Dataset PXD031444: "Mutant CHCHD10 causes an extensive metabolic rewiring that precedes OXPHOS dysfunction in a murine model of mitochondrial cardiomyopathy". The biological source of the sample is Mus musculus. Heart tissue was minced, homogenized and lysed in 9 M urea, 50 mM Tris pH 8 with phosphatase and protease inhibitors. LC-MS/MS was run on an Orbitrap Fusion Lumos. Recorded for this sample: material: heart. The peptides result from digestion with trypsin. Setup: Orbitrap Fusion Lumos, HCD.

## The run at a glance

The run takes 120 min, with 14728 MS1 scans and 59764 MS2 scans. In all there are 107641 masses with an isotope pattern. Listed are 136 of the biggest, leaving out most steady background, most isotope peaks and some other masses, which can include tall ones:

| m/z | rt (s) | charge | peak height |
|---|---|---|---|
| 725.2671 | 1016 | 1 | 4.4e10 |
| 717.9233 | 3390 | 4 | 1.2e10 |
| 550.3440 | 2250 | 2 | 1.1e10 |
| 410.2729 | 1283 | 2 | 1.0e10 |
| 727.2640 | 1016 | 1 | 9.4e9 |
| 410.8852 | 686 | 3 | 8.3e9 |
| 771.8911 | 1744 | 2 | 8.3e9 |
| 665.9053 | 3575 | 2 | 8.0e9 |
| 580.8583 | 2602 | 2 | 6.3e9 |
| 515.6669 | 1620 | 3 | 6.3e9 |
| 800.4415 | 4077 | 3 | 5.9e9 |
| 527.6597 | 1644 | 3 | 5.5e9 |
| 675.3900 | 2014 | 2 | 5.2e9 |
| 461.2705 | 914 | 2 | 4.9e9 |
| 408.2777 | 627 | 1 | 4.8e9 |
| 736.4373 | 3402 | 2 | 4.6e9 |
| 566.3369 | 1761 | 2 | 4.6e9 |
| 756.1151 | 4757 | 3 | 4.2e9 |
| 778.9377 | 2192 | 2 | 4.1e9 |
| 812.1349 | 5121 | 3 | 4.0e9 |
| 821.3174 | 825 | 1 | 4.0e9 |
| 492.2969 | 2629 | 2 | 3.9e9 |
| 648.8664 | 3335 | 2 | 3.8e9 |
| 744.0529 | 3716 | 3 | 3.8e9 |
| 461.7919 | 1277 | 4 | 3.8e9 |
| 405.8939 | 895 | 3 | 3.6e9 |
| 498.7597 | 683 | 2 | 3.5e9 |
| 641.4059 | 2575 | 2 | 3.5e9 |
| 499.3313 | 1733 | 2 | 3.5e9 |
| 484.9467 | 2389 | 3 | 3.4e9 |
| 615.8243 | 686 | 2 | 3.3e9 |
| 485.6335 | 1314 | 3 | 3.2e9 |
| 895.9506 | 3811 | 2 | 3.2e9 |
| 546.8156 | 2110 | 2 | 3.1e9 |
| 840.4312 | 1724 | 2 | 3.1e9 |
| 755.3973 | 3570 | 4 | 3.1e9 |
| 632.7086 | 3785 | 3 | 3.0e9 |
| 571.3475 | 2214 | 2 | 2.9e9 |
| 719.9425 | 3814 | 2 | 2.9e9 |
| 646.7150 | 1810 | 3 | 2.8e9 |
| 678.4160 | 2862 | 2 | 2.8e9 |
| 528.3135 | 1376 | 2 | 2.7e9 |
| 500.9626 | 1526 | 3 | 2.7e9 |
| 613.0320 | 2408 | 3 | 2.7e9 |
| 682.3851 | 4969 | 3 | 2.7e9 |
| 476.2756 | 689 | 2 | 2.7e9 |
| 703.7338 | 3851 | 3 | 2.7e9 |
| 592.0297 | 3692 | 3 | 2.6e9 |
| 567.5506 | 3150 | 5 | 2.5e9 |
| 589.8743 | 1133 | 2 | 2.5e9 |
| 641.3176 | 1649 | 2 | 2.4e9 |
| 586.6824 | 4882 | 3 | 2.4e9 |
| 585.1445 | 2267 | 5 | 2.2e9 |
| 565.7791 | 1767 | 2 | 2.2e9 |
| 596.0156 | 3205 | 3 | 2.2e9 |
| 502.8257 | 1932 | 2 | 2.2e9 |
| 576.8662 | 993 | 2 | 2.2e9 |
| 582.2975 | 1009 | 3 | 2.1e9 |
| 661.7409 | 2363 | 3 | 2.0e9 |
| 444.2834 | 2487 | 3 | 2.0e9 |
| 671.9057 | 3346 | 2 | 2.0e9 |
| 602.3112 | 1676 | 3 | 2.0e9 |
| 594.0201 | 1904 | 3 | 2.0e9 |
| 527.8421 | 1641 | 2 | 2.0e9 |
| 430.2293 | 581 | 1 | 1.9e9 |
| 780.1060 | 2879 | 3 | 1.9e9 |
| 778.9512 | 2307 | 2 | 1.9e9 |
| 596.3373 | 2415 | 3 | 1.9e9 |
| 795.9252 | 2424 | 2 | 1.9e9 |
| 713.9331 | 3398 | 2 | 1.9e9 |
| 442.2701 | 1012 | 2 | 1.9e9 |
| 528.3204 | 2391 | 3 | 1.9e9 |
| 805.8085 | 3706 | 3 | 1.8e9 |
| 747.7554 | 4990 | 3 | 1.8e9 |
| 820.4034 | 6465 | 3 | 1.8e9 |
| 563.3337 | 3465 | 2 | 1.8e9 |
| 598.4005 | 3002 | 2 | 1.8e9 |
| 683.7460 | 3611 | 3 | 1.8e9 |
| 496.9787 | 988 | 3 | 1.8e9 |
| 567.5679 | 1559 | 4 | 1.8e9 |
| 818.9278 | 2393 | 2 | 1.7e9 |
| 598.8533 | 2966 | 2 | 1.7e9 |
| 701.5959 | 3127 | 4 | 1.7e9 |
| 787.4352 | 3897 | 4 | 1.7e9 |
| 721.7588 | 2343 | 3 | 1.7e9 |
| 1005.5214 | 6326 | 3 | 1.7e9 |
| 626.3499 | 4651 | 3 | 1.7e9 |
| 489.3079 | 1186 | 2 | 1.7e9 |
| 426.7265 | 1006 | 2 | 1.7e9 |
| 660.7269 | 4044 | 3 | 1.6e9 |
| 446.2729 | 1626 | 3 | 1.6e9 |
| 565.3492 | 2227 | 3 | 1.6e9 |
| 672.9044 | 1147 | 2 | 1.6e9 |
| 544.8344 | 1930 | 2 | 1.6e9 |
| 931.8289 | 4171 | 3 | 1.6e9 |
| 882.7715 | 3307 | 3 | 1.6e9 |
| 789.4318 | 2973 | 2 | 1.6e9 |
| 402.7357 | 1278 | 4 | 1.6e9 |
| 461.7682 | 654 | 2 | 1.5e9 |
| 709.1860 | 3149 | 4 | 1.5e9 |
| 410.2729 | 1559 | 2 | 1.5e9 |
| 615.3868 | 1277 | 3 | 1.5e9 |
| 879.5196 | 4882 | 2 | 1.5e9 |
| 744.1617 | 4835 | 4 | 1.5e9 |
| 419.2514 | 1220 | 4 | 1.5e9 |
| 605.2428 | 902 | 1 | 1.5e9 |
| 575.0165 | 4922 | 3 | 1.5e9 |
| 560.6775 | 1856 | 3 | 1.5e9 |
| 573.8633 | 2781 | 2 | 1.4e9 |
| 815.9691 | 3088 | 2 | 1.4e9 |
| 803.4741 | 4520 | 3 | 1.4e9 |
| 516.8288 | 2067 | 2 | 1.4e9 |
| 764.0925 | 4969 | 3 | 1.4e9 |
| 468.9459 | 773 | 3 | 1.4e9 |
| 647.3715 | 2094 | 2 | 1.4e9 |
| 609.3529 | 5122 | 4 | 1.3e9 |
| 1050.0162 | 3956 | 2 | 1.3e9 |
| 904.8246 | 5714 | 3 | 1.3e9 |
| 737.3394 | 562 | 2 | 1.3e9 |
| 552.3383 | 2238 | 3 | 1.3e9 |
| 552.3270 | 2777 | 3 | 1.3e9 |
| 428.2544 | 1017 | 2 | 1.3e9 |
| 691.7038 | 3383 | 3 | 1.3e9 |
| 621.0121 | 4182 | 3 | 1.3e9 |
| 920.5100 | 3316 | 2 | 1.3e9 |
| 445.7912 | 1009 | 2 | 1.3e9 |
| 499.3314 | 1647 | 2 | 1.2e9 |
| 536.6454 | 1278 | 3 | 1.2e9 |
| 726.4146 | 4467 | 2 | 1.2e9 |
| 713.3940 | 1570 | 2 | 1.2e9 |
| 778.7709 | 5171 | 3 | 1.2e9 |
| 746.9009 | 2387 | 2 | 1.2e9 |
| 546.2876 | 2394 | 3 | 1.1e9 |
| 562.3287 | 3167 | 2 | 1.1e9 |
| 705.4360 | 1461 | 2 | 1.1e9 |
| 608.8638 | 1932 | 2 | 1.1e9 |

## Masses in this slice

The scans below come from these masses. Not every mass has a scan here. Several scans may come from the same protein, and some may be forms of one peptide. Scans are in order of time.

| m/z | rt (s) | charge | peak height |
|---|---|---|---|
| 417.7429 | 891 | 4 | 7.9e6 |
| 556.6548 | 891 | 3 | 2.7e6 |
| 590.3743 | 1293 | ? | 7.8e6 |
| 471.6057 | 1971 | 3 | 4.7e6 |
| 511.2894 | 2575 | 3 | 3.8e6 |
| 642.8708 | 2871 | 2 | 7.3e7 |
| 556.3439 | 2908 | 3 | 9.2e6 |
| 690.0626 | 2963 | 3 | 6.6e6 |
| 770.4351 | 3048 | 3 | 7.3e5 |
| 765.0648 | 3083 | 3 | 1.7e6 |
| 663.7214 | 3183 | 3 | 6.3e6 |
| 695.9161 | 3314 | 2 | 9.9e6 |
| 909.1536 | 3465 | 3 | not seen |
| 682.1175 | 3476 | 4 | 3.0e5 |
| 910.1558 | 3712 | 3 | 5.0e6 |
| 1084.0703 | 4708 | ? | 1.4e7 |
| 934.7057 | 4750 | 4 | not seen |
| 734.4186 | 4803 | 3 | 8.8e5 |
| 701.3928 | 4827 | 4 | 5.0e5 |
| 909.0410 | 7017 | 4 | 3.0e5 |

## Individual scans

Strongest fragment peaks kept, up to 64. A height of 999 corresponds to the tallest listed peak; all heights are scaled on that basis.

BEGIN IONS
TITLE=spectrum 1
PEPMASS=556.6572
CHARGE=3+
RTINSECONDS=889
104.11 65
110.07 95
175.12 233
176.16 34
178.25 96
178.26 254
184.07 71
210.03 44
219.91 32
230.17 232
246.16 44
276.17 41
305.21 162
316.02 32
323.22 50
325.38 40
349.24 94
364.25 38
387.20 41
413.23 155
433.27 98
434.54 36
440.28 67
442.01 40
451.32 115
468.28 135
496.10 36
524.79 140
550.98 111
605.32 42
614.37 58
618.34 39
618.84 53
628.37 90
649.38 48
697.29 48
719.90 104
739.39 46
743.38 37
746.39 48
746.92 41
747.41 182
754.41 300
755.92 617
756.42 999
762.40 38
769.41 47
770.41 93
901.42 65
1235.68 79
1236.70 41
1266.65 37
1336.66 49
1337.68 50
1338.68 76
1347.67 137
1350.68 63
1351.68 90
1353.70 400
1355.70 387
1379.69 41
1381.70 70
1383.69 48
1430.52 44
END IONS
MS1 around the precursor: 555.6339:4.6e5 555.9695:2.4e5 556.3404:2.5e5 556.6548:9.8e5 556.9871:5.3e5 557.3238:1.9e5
Shortlist:
1) [+304.2071]-QFNK[+304.2071]EHTR	85%
From: Serpin B6 (Serpinb6, Q60854)
Fragment assignments:
110.07  imm H
175.12  y1
276.17  y2
305.21  cleaved tag
413.23  y3
433.27  b1
550.98  precursor-NH3 3+
618.34  y7 2+
618.84  y7 2+ isotope
628.37  b5 2+
747.41  b7 2+
1235.68  y7

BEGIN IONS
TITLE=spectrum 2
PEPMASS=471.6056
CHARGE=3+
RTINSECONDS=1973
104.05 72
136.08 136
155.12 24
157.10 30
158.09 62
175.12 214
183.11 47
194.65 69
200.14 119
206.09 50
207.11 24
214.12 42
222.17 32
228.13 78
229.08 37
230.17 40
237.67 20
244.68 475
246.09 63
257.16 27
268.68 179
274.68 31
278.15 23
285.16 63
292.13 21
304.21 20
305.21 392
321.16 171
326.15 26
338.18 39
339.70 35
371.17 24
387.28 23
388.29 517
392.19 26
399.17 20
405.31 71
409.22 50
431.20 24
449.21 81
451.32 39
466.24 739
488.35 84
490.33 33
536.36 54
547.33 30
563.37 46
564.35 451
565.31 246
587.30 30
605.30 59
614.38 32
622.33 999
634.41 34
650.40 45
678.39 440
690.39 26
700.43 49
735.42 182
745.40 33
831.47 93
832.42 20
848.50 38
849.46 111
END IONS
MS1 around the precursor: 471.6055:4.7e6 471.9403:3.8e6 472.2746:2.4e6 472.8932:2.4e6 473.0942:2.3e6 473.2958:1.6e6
Shortlist:
1) K[+304.2071]MNLGVGAYR	80%
2) [+304.2071]-KMNLGVGAYR	20%
Positional isomers that this scan does not fully resolve.
From: Aspartate aminotransferase, mitochondrial (Got2, P05202)
Fragment assignments (top candidate):
104.05  imm M
136.08  imm Y
157.10  internal GV
158.09  y1-NH3
175.12  y1
200.14  internal NL-CO
214.12  internal GVG
228.13  internal NL
246.09  internal MN
285.16  internal NLG
292.13  internal GAY
305.21  cleaved tag
321.16  y2-NH3
338.18  y2
339.70  b3 2+
392.19  y3-NH3
405.31  a1
409.22  y3
449.21  y4-NH3
466.24  y4
536.36  a2
547.33  b2-NH3
564.35  b2
565.31  y5
605.30  y6-NH3
622.33  y6
650.40  a3
678.39  b3
735.42  y7
831.47  b5-NH3
848.50  b5
849.46  y8

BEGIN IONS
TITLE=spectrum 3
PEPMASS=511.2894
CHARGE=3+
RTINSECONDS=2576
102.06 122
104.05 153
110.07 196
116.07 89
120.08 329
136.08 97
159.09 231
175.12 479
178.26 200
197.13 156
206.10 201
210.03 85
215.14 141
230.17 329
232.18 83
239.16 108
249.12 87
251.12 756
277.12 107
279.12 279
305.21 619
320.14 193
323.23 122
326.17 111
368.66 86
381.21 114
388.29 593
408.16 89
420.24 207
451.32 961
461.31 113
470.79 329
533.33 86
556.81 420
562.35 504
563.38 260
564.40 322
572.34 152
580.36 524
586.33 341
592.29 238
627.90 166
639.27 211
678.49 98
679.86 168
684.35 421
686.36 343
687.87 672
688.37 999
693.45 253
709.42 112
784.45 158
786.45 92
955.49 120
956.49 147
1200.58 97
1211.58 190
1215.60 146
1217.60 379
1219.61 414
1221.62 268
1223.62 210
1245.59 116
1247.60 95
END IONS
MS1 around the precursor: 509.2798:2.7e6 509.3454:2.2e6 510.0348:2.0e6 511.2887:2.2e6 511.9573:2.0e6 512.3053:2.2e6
Shortlist:
1) [+304.2071]-DGDK[+304.2071]FWR	85%
From: U6 snRNA-associated Sm-like protein LSm4 (Lsm4, Q9QXA5)
Fragment assignments:
120.08  imm F
159.09  imm W
175.12  y1
305.21  cleaved tag
420.24  b1
470.79  y4 2+
556.81  y6 2+
586.33  b5 2+
592.29  b3

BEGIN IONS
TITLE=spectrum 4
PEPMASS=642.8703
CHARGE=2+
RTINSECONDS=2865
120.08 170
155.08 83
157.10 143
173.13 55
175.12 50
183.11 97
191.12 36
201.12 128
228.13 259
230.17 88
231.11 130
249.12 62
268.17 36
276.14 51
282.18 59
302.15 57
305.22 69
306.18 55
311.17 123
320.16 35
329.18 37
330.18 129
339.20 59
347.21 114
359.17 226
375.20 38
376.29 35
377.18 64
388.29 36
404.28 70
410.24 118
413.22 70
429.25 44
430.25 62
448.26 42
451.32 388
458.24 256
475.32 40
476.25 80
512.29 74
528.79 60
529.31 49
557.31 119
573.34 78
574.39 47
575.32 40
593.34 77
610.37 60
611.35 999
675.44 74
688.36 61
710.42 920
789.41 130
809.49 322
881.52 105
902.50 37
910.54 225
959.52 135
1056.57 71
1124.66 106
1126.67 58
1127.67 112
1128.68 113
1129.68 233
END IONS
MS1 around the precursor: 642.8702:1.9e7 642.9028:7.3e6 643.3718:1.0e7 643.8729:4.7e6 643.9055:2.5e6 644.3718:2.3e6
Shortlist:
1) VGAFTVVC[+57.0215]K[+304.2071]	99%
From: Aspartate aminotransferase, mitochondrial (Got2, P05202)
Fragment assignments:
120.08  imm F
157.10  b2
173.13  internal TV-CO
183.11  internal TV-H2O
201.12  internal TV
228.13  b3
231.11  internal FT-H2O
249.12  internal FT
276.14  internal GAF
302.15  internal AFT-H2O
305.22  cleaved tag
320.16  internal AFT
347.21  a4
375.20  b4
377.18  internal GAFT
448.26  a5
451.32  y1
458.24  b5-H2O
476.25  b5
557.31  b6-H2O
575.32  b6
593.34  y8 2+
611.35  y2
710.42  y3
809.49  y4
910.54  y5

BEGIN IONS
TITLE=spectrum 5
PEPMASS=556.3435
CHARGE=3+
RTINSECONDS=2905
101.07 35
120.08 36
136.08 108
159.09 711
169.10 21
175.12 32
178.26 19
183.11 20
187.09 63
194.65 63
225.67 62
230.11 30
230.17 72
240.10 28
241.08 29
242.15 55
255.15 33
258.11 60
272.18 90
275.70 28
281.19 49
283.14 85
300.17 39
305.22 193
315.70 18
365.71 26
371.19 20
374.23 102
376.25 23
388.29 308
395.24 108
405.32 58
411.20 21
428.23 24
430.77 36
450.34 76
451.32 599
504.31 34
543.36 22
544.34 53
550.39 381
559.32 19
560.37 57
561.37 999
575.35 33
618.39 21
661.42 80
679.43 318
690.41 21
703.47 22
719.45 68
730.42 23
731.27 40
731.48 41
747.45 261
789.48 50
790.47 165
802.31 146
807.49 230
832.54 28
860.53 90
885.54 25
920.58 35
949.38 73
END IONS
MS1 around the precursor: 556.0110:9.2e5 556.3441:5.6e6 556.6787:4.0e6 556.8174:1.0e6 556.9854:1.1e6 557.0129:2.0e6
Shortlist:
1) K[+304.2071]QWLQEVK[+304.2071]	65%
2) [+304.2071]-KQWLQEVK[+304.2071]	25%
Positional isomers that this scan does not fully resolve.
From: Aspartate aminotransferase, mitochondrial (Got2, P05202)
Fragment assignments (top candidate):
101.07  imm Q
159.09  imm W
230.11  internal QE-CO
240.10  internal QE-H2O
242.15  internal LQ
258.11  internal QE
272.18  internal WL-CO
275.70  y2 2+
281.19  b2 2+
300.17  internal WL
305.22  cleaved tag
365.71  b3-NH3 2+
371.19  internal LQE
374.23  b3 2+
395.24  y4-H2O 2+
405.32  a1
428.23  internal QWL
430.77  b4 2+
451.32  y1
543.36  b2-H2O
544.34  b2-NH3
550.39  y2
559.32  b6 2+
561.37  b2
661.42  y3-H2O
679.43  y3
719.45  a3
730.42  b3-NH3
747.45  b3
789.48  y4-H2O
790.47  y4-NH3
807.49  y4
832.54  a4
860.53  b4
920.58  y5

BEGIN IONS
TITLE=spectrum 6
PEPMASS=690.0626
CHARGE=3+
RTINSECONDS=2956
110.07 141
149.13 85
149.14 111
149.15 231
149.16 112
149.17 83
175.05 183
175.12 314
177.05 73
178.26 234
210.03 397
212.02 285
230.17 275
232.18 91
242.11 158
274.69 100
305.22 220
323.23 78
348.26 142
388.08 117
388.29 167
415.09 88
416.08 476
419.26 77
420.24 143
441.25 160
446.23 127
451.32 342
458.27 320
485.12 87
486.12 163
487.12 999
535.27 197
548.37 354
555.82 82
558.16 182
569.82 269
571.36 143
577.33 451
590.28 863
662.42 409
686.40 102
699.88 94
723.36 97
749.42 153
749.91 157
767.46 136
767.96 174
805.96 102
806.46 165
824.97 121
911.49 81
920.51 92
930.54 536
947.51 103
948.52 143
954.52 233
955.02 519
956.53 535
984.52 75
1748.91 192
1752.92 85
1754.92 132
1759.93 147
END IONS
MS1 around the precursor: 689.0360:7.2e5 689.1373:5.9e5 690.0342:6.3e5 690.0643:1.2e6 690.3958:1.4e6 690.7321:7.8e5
Shortlist:
1) [+304.2071]-DDNGK[+304.2071]PYVLPSVR	99%
From: Aspartate aminotransferase, mitochondrial (Got2, P05202)
Fragment assignments:
175.12  y1
305.22  cleaved tag
420.24  b1
441.25  y4-NH3
458.27  y4
535.27  b2
569.82  b5 2+
571.36  y5
699.88  b7 2+
749.42  b8 2+
749.91  b8 2+ isotope
767.46  y11 2+
767.96  y11 2+ isotope
805.96  b9 2+
806.46  b9 2+ isotope
824.97  y12 2+
930.54  y8

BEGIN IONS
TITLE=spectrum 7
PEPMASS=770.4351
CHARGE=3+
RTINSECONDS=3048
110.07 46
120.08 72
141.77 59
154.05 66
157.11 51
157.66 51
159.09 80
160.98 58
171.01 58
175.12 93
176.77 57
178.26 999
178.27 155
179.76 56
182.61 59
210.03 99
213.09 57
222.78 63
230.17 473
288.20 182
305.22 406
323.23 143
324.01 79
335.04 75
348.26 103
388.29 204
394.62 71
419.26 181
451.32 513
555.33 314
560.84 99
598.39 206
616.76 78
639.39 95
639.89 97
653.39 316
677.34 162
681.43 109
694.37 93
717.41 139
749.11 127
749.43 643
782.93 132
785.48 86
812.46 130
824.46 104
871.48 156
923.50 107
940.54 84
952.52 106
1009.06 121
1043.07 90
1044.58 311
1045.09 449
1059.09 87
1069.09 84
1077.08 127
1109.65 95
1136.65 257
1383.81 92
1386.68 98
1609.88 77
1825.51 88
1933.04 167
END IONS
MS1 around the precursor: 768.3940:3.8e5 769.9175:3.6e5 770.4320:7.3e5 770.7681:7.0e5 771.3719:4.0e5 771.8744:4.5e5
Shortlist:
1) [+304.2071]-NEEK[+304.2071]PVQMM[+15.9949]FK[+304.2071]	85%
2) [+304.2071]-NEEK[+304.2071]PVQM[+15.9949]MFK[+304.2071]	10%
Positional isomers that this scan does not fully resolve.
From: Serpin B6 (Serpinb6, Q60854)
Fragment assignments (top candidate):
120.08  imm F
305.22  cleaved tag
419.26  b1
451.32  y1
555.33  b4 2+
598.39  y2
653.39  b6 2+
677.34  b3
681.43  y3-CH4SO
717.41  b7 2+
782.93  b8 2+
812.46  y4-CH4SO
1109.65  b4
1136.65  y7-CH4SO

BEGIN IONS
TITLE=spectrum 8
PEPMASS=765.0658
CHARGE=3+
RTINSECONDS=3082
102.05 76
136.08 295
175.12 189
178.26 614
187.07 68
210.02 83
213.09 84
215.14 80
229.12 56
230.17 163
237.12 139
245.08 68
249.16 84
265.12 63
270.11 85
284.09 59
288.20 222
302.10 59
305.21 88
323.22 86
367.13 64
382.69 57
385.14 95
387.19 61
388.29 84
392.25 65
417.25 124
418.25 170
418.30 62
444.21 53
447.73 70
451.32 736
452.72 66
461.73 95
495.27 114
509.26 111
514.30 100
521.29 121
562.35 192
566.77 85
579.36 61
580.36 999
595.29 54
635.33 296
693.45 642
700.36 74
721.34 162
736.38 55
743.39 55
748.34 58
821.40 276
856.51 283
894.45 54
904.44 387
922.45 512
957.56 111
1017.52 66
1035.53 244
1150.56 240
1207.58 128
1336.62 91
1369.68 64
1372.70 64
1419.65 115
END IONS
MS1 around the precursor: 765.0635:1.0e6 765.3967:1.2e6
Shortlist:
1) [+304.2071]-SENEGTLDGETYIEK[+304.2071]	99%
From: Kinesin-like protein KIF13A (Kif13a, Q9EQW7)
Fragment assignments:
102.05  imm E
136.08  imm Y
187.07  internal EG
215.14  internal TL
229.12  internal LD
237.12  internal TY-CO
265.12  internal TY
284.09  internal DGE-H2O
302.10  internal DGE
305.21  cleaved tag
387.19  internal GTLD
392.25  b1
451.32  y1
521.29  b2
562.35  y2-H2O
580.36  y2
635.33  b3
693.45  y3
821.40  b5
856.51  y4
894.45  a6
904.44  b6-H2O
922.45  b6
957.56  y5
1017.52  b7-H2O
1035.53  b7
1150.56  b8
1207.58  b9
1336.62  b10
1419.65  b11-H2O

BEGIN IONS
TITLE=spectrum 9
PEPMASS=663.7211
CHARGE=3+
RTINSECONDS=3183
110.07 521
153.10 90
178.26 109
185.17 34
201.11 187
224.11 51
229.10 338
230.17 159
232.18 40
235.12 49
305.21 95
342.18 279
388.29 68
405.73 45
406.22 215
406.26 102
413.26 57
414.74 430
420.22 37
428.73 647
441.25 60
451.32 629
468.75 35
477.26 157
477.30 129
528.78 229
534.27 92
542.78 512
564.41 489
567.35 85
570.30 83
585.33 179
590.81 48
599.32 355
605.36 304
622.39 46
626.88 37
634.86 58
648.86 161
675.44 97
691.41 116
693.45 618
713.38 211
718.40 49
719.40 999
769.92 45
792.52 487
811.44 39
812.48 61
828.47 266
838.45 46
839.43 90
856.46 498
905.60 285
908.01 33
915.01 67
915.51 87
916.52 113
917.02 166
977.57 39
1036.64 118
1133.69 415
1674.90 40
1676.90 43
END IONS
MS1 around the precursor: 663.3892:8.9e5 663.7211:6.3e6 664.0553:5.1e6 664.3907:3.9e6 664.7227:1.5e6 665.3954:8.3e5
Shortlist:
1) [+304.2071]-TAQNHPMLVELK[+304.2071]	99%
From: U6 snRNA-associated Sm-like protein LSm4 (Lsm4, Q9QXA5)
Fragment assignments:
110.07  imm H
201.11  internal PM-CO
229.10  internal PM
235.12  internal HP
305.21  cleaved tag
342.18  internal PML
406.26  b1
420.22  b5-NH3 2+
428.73  b5 2+
441.25  internal PMLV
451.32  y1
468.75  b6-NH3 2+
477.26  b6 2+
477.30  b2
534.27  b7-NH3 2+
542.78  b7 2+
564.41  y2
567.35  y7 2+
570.30  internal PMLVE
590.81  b8-NH3 2+
599.32  b8 2+
605.36  b3
626.88  y8-H2O 2+
648.86  b9 2+
675.44  y3-H2O
691.41  a4
693.45  y3
713.38  b10 2+
719.40  b4
769.92  b11 2+
792.52  y4
828.47  a5
838.45  b5-H2O
839.43  b5-NH3
856.46  b5
905.60  y5
1036.64  y6
1133.69  y7

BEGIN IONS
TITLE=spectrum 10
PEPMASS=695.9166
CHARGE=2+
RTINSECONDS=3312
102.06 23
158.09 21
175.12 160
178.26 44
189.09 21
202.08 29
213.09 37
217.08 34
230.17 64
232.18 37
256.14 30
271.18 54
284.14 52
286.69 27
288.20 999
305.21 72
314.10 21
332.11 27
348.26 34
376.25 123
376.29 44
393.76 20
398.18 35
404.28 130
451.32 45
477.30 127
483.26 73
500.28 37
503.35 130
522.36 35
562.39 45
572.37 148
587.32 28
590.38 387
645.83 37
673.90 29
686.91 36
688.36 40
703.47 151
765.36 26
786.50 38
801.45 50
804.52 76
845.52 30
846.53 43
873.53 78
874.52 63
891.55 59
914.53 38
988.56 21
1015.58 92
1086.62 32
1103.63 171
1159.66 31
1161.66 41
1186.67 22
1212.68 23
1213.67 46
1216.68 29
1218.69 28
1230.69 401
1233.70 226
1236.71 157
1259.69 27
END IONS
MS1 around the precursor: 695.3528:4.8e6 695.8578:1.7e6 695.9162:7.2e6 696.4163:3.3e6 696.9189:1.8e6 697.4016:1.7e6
Shortlist:
1) [+304.2071]-ATILTSPDLR	99%
From: Aspartate aminotransferase, mitochondrial (Got2, P05202)
Fragment assignments:
158.09  y1-NH3
175.12  y1
189.09  internal TS
213.09  internal PD
271.18  y2-NH3
288.20  y2
305.21  cleaved tag
348.26  a1
376.25  b1
477.30  b2
483.26  y4-NH3
500.28  y4
562.39  a3
572.37  b3-H2O
587.32  y5
590.38  b3
686.91  precursor-H2O 2+
688.36  y6
703.47  b4
786.50  b5-H2O
801.45  y7
804.52  b5
873.53  b6-H2O
891.55  b6
914.53  y8
1015.58  y9
1103.63  b8

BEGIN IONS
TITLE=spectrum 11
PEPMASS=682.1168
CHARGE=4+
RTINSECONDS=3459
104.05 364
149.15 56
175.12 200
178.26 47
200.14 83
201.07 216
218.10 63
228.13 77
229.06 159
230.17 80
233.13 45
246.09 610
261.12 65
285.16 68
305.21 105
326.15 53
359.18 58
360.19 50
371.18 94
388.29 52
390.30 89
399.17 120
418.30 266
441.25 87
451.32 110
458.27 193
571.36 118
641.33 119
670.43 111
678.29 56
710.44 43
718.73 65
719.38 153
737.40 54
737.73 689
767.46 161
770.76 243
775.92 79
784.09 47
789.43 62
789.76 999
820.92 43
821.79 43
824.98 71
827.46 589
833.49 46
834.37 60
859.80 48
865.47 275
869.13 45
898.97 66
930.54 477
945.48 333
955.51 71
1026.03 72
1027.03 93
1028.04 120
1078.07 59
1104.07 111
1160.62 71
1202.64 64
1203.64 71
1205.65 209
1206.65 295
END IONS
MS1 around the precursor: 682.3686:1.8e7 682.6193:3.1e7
Against scan 6, the neutral mass is about 657.27 Da heavier. The peaks in common include that scan's y1, y4, y5, y8, y11 2+ and y12 2+.
Shortlist:
1) MNLGVGAYRDDNGK[+304.2071]PYVLPSVR	99%
From: Aspartate aminotransferase, mitochondrial (Got2, P05202)
Fragment assignments:
104.05  imm M
175.12  y1
200.14  internal NL-CO
218.10  a2
228.13  internal NL
229.06  b2-NH3
233.13  internal PY-CO
246.09  b2
261.12  internal PY
285.16  internal NLG
305.21  cleaved tag
359.18  b3
360.19  internal PYV
399.17  b4-NH3
441.25  y4-NH3
458.27  y4
571.36  y5
670.43  y6
710.44  y10 2+
718.73  y16 3+
737.73  y17 3+
767.46  y11 2+
770.76  y18 3+
789.76  y19 3+
824.98  y12 2+
827.46  y20 3+
833.49  y7
865.47  y21 3+
930.54  y8

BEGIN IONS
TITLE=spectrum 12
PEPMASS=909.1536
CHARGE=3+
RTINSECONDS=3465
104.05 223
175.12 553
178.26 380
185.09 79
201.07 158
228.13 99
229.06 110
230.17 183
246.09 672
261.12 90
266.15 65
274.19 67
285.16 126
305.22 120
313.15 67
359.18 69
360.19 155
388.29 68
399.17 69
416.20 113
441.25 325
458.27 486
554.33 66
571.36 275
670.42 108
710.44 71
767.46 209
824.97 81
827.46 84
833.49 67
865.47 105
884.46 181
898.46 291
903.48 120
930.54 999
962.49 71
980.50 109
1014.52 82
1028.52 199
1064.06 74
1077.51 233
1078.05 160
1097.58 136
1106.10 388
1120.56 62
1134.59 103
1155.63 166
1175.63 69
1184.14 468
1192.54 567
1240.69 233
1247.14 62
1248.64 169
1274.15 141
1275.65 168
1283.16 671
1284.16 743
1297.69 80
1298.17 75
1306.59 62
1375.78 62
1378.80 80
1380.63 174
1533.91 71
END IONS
The same neutral mass as scan 11, in a different charge state and at about the same time. Shared peaks include scan 11's y5, y6, y7, y8, y10 2+, y11 2+, y12 2+ and y20 3+.
Shortlist:
1) MNLGVGAYRDDNGK[+304.2071]PYVLPSVR	99%
From: Aspartate aminotransferase, mitochondrial (Got2, P05202)
Fragment assignments:
104.05  imm M
175.12  y1
185.09  internal PS
228.13  internal NL
229.06  b2-NH3
246.09  b2
261.12  internal PY
274.19  y2
285.16  internal NLG
305.22  cleaved tag
359.18  b3
360.19  internal PYV
399.17  b4-NH3
416.20  b4
441.25  y4-NH3
458.27  y4
554.33  y5-NH3
571.36  y5
670.42  y6
710.44  y10 2+
767.46  y11 2+
824.97  y12 2+
827.46  y20 3+
833.49  y7
898.46  b14 2+
903.48  precursor-NH3 3+
930.54  y8
962.49  b9
1028.52  b16 2+
1077.51  b10
1078.05  b17 2+
1097.58  y17-NH3 2+
1106.10  y17 2+
1134.59  b18 2+
1155.63  y18 2+
1175.63  y19-NH3 2+
1184.14  y19 2+
1192.54  b11
1240.69  y20 2+
1306.59  b12
1533.91  y11

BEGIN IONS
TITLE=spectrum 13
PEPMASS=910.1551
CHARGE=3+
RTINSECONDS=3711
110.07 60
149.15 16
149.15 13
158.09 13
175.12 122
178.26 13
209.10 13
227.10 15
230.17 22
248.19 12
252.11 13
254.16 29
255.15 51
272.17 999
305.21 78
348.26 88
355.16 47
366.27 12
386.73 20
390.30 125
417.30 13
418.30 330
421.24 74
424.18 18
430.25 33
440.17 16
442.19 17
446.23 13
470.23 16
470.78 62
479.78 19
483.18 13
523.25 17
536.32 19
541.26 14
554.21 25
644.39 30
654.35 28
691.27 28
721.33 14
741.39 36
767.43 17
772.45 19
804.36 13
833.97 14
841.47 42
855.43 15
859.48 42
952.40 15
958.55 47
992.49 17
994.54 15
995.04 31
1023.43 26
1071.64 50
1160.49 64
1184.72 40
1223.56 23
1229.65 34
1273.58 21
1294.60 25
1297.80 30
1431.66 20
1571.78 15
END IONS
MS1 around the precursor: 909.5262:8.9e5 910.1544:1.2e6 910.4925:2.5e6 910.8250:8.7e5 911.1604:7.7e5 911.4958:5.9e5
Shortlist:
1) [+304.2071]-IPEQSVLLLHAC[+57.0215]AHNPTGVDPR	99%
From: Aspartate aminotransferase, mitochondrial (Got2, P05202)
Fragment assignments:
110.07  imm H
158.09  y1-NH3
175.12  y1
209.10  internal HA
227.10  internal PE
252.11  internal HN
254.16  y2-H2O
255.15  y2-NH3
272.17  y2
305.21  cleaved tag
355.16  internal PEQ
390.30  a1
418.30  b1
440.17  internal HAC[+57.0215]A
442.19  internal PEQS
470.23  internal PTGVD
483.18  internal C[+57.0215]AHN
541.26  internal PEQSV
644.39  b3
654.35  internal PEQSVL
741.39  y7
772.45  b4
841.47  b5-H2O
855.43  y8
859.48  b5
958.55  b6
992.49  y9
994.54  b15 2+
995.04  b15 2+ isotope
1071.64  b7
1184.72  b8
1223.56  y11
1294.60  y12
1297.80  b9
1431.66  y13

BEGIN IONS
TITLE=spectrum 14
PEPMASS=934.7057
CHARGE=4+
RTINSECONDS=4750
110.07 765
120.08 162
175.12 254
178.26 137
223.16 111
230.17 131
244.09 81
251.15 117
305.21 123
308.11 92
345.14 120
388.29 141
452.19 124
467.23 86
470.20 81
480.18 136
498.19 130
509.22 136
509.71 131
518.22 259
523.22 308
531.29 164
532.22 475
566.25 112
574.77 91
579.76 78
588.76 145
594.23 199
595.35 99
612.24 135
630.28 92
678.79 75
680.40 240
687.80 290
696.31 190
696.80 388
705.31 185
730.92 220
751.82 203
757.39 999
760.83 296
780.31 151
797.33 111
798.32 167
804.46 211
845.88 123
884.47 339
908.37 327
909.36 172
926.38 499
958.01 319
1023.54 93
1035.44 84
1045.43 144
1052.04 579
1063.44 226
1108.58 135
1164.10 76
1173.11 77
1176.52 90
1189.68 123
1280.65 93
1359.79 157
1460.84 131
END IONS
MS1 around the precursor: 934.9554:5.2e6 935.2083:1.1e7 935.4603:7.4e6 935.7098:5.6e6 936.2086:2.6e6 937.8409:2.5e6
Shortlist:
1) EGSSHNWQHITDQIGMFC[+57.0215]FTGLK[+304.2071]PEQVER	99%
From: Aspartate aminotransferase, mitochondrial (Got2, P05202)
Fragment assignments:
110.07  imm H
120.08  imm F
175.12  y1
223.16  internal HI-CO
244.09  internal DQ
251.15  internal HI
305.21  cleaved tag
308.11  internal FC[+57.0215]
345.14  internal TDQ
467.23  internal HITD
470.20  a5
480.18  b5-H2O
498.19  b5
523.22  b9-H2O 2+
531.29  y4
532.22  b9 2+
566.25  internal HNWQ
579.76  b10-H2O 2+
588.76  b10 2+
594.23  b6-H2O
595.35  y7 2+
612.24  b6
630.28  b11-H2O 2+
680.40  y9 2+
687.80  b12-H2O 2+
696.80  b12 2+
730.92  y10 2+
751.82  b13-H2O 2+
757.39  y6
760.83  b13 2+
780.31  b7-H2O
798.32  b7
804.46  y11 2+
845.88  b15 2+
884.47  y12 2+
908.37  b8-H2O
909.36  b8-NH3
926.38  b8
958.01  y13 2+
1023.54  y14 2+
1035.44  a9
1045.43  b9-H2O
1052.04  y15 2+
1063.44  b9
1108.58  y16 2+
1164.10  y17-NH3 2+
1176.52  b10
1189.68  y7
1280.65  y19 2+
1359.79  y9
1460.84  y10

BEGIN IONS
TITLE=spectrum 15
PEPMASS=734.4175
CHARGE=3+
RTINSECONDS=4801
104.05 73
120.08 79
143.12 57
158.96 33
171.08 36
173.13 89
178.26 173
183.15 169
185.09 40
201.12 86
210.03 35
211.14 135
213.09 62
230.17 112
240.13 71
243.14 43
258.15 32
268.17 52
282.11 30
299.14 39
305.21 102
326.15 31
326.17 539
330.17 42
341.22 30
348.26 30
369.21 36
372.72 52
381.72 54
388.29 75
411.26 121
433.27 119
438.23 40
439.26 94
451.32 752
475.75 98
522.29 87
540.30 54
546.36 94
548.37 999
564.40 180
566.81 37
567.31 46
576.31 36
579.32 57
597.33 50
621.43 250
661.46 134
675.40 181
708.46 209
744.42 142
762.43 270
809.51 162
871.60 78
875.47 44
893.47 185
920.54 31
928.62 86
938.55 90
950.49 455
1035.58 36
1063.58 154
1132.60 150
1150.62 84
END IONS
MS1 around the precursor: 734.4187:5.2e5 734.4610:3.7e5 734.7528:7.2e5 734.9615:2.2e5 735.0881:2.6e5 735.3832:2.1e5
Shortlist:
1) [+304.2071]-QLESMGISLETSGIK[+304.2071]	99%
From: Kinesin-like protein KIF13A (Kif13a, Q9EQW7)
Fragment assignments:
104.05  imm M
173.13  internal IS-CO
201.12  internal IS
240.13  internal GIS-H2O
243.14  internal LE
258.15  internal GIS
305.21  cleaved tag
330.17  internal LES
433.27  b1
451.32  y1
546.36  b2
564.40  y2
621.43  y3
675.40  b3
708.46  y4
744.42  b4-H2O
762.43  b4
809.51  y5
875.47  b5-H2O
893.47  b5
920.54  y6-H2O
938.55  y6
950.49  b6
1035.58  a7
1063.58  b7
1132.60  b8-H2O
1150.62  b8

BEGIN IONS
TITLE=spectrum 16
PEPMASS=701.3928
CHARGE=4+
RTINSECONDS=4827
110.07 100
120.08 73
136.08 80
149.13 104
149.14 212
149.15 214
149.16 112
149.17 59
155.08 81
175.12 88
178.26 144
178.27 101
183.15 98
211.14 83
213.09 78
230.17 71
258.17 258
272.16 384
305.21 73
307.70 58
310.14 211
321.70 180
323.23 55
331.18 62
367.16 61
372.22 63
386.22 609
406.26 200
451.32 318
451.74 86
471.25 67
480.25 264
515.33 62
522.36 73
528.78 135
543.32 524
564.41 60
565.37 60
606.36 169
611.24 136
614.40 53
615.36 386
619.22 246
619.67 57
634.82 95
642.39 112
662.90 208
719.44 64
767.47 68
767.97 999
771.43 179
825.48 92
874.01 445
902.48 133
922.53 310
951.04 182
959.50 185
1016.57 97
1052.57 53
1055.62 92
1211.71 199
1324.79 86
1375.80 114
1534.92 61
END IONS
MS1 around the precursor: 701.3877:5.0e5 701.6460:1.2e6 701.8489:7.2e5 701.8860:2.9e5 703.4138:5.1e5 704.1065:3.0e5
Shortlist:
1) [+304.2071]-THVEMGPPDPILGVTEAFK[+304.2071]R	99%
From: Aspartate aminotransferase, mitochondrial (Got2, P05202)
Fragment assignments:
110.07  imm H
120.08  imm F
155.08  internal GP
175.12  y1
183.15  internal PI-CO
211.14  internal PI
213.09  internal PD
272.16  b2 2+
305.21  cleaved tag
310.14  internal PPD
321.70  b3 2+
367.16  internal GPPD
386.22  b4 2+
406.26  b1
451.74  b5 2+
471.25  b6-H2O 2+
480.25  b6 2+
515.33  a2
528.78  b7 2+
543.32  b2
606.36  y8 2+
614.40  a3
615.36  y14 3+
634.82  b9 2+
642.39  b3
662.90  y9 2+
719.44  y10 2+
767.97  y11 2+
771.43  b4
825.48  y12 2+
874.01  y13 2+
902.48  b5
922.53  y14 2+
951.04  y15 2+
959.50  b6
1016.57  y16 2+
1055.62  y6
1211.71  y8
1324.79  y9
1534.92  y11

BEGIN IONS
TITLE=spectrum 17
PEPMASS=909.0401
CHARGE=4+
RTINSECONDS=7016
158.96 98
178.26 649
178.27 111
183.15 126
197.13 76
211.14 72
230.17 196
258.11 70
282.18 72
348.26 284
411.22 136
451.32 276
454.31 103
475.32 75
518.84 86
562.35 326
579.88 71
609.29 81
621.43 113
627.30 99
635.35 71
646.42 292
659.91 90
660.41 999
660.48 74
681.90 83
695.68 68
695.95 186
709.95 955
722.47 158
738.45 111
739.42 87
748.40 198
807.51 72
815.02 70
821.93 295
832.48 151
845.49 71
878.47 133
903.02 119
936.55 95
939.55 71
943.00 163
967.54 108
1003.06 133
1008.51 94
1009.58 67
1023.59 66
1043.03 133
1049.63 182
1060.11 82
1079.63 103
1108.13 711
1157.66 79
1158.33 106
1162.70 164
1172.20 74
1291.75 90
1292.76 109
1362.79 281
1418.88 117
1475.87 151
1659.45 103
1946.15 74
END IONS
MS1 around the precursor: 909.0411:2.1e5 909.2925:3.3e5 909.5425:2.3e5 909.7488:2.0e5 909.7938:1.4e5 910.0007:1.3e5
Shortlist:
1) [+304.2071]-GLK[+304.2071]ESPVVPLAESELLAEILEEARK[+304.2071]	99%
From: Trans-1,2-dihydrobenzene-1,2-diol dehydrogenase (Dhdh, Q9DBB8)
Fragment assignments:
183.15  internal PL-CO
197.13  internal PV
211.14  internal PL
282.18  internal PLA
411.22  internal PLAE
451.32  y1
454.31  b3 2+
475.32  b2
518.84  b4 2+
562.35  b5 2+
627.30  internal PLAESE
660.41  b7 2+
681.90  y9 2+
709.95  b8 2+
738.45  y10 2+
807.51  y4
815.02  b10 2+
903.02  y13 2+
936.55  y5
967.54  y14 2+
1003.06  y15 2+
1049.63  y6
1079.63  b15 2+
1108.13  y17 2+
1157.66  y18 2+
1162.70  y7
1291.75  y8
1292.76  b19 2+
1362.79  y9
1418.88  b8
1475.87  y10

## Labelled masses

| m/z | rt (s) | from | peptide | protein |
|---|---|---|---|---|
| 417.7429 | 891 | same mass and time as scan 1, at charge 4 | [+304.2071]-QFNK[+304.2071]EHTR | Serpinb6 |
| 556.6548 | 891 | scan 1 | [+304.2071]-QFNK[+304.2071]EHTR | Serpinb6 |
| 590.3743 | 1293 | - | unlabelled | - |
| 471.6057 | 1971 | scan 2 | K[+304.2071]MNLGVGAYR (site uncertain) | Got2 |
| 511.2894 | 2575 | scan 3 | [+304.2071]-DGDK[+304.2071]FWR | Lsm4 |
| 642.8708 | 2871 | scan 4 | VGAFTVVC[+57.0215]K[+304.2071] | Got2 |
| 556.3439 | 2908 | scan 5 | K[+304.2071]QWLQEVK[+304.2071] (site uncertain) | Got2 |
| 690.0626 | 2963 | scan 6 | [+304.2071]-DDNGK[+304.2071]PYVLPSVR | Got2 |
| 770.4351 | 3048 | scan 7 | [+304.2071]-NEEK[+304.2071]PVQMM[+15.9949]FK[+304.2071] (site uncertain) | Serpinb6 |
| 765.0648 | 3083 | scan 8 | [+304.2071]-SENEGTLDGETYIEK[+304.2071] | Kif13a |
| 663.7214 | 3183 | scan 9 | [+304.2071]-TAQNHPMLVELK[+304.2071] | Lsm4 |
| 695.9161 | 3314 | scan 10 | [+304.2071]-ATILTSPDLR | Got2 |
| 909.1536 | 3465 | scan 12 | MNLGVGAYRDDNGK[+304.2071]PYVLPSVR | Got2 |
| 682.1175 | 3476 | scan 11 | MNLGVGAYRDDNGK[+304.2071]PYVLPSVR | Got2 |
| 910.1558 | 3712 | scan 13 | [+304.2071]-IPEQSVLLLHAC[+57.0215]AHNPTGVDPR | Got2 |
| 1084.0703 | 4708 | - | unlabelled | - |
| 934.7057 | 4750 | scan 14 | EGSSHNWQHITDQIGMFC[+57.0215]FTGLK[+304.2071]PEQVER | Got2 |
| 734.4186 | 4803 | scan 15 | [+304.2071]-QLESMGISLETSGIK[+304.2071] | Kif13a |
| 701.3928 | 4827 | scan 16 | [+304.2071]-THVEMGPPDPILGVTEAFK[+304.2071]R | Got2 |
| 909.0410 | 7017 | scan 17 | [+304.2071]-GLK[+304.2071]ESPVVPLAESELLAEILEEARK[+304.2071] | Dhdh |

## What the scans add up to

- Scans 1 and 7: 2 peptides of Serpin B6 (Serpinb6, Q60854). These scans cover residues 178-185 and 194-204 of its 378 residues.
- Scans 2, 4, 5, 6, 10, 11, 12, 13, 14 and 16: 9 peptides of Aspartate aminotransferase, mitochondrial (Got2, P05202). These scans cover residues 34-53, 59-81, 201-222, 288-296, 328-345 and 365-393 of its 430 residues.
- Scans 3 and 9: 2 peptides of U6 snRNA-associated Sm-like protein LSm4 (Lsm4, Q9QXA5). These scans cover residues 9-20 and 49-55 of its 137 residues.
- Scans 8 and 15: 2 peptides of Kinesin-like protein KIF13A (Kif13a, Q9EQW7). These scans cover residues 427-441 and 1318-1332 of its 1749 residues.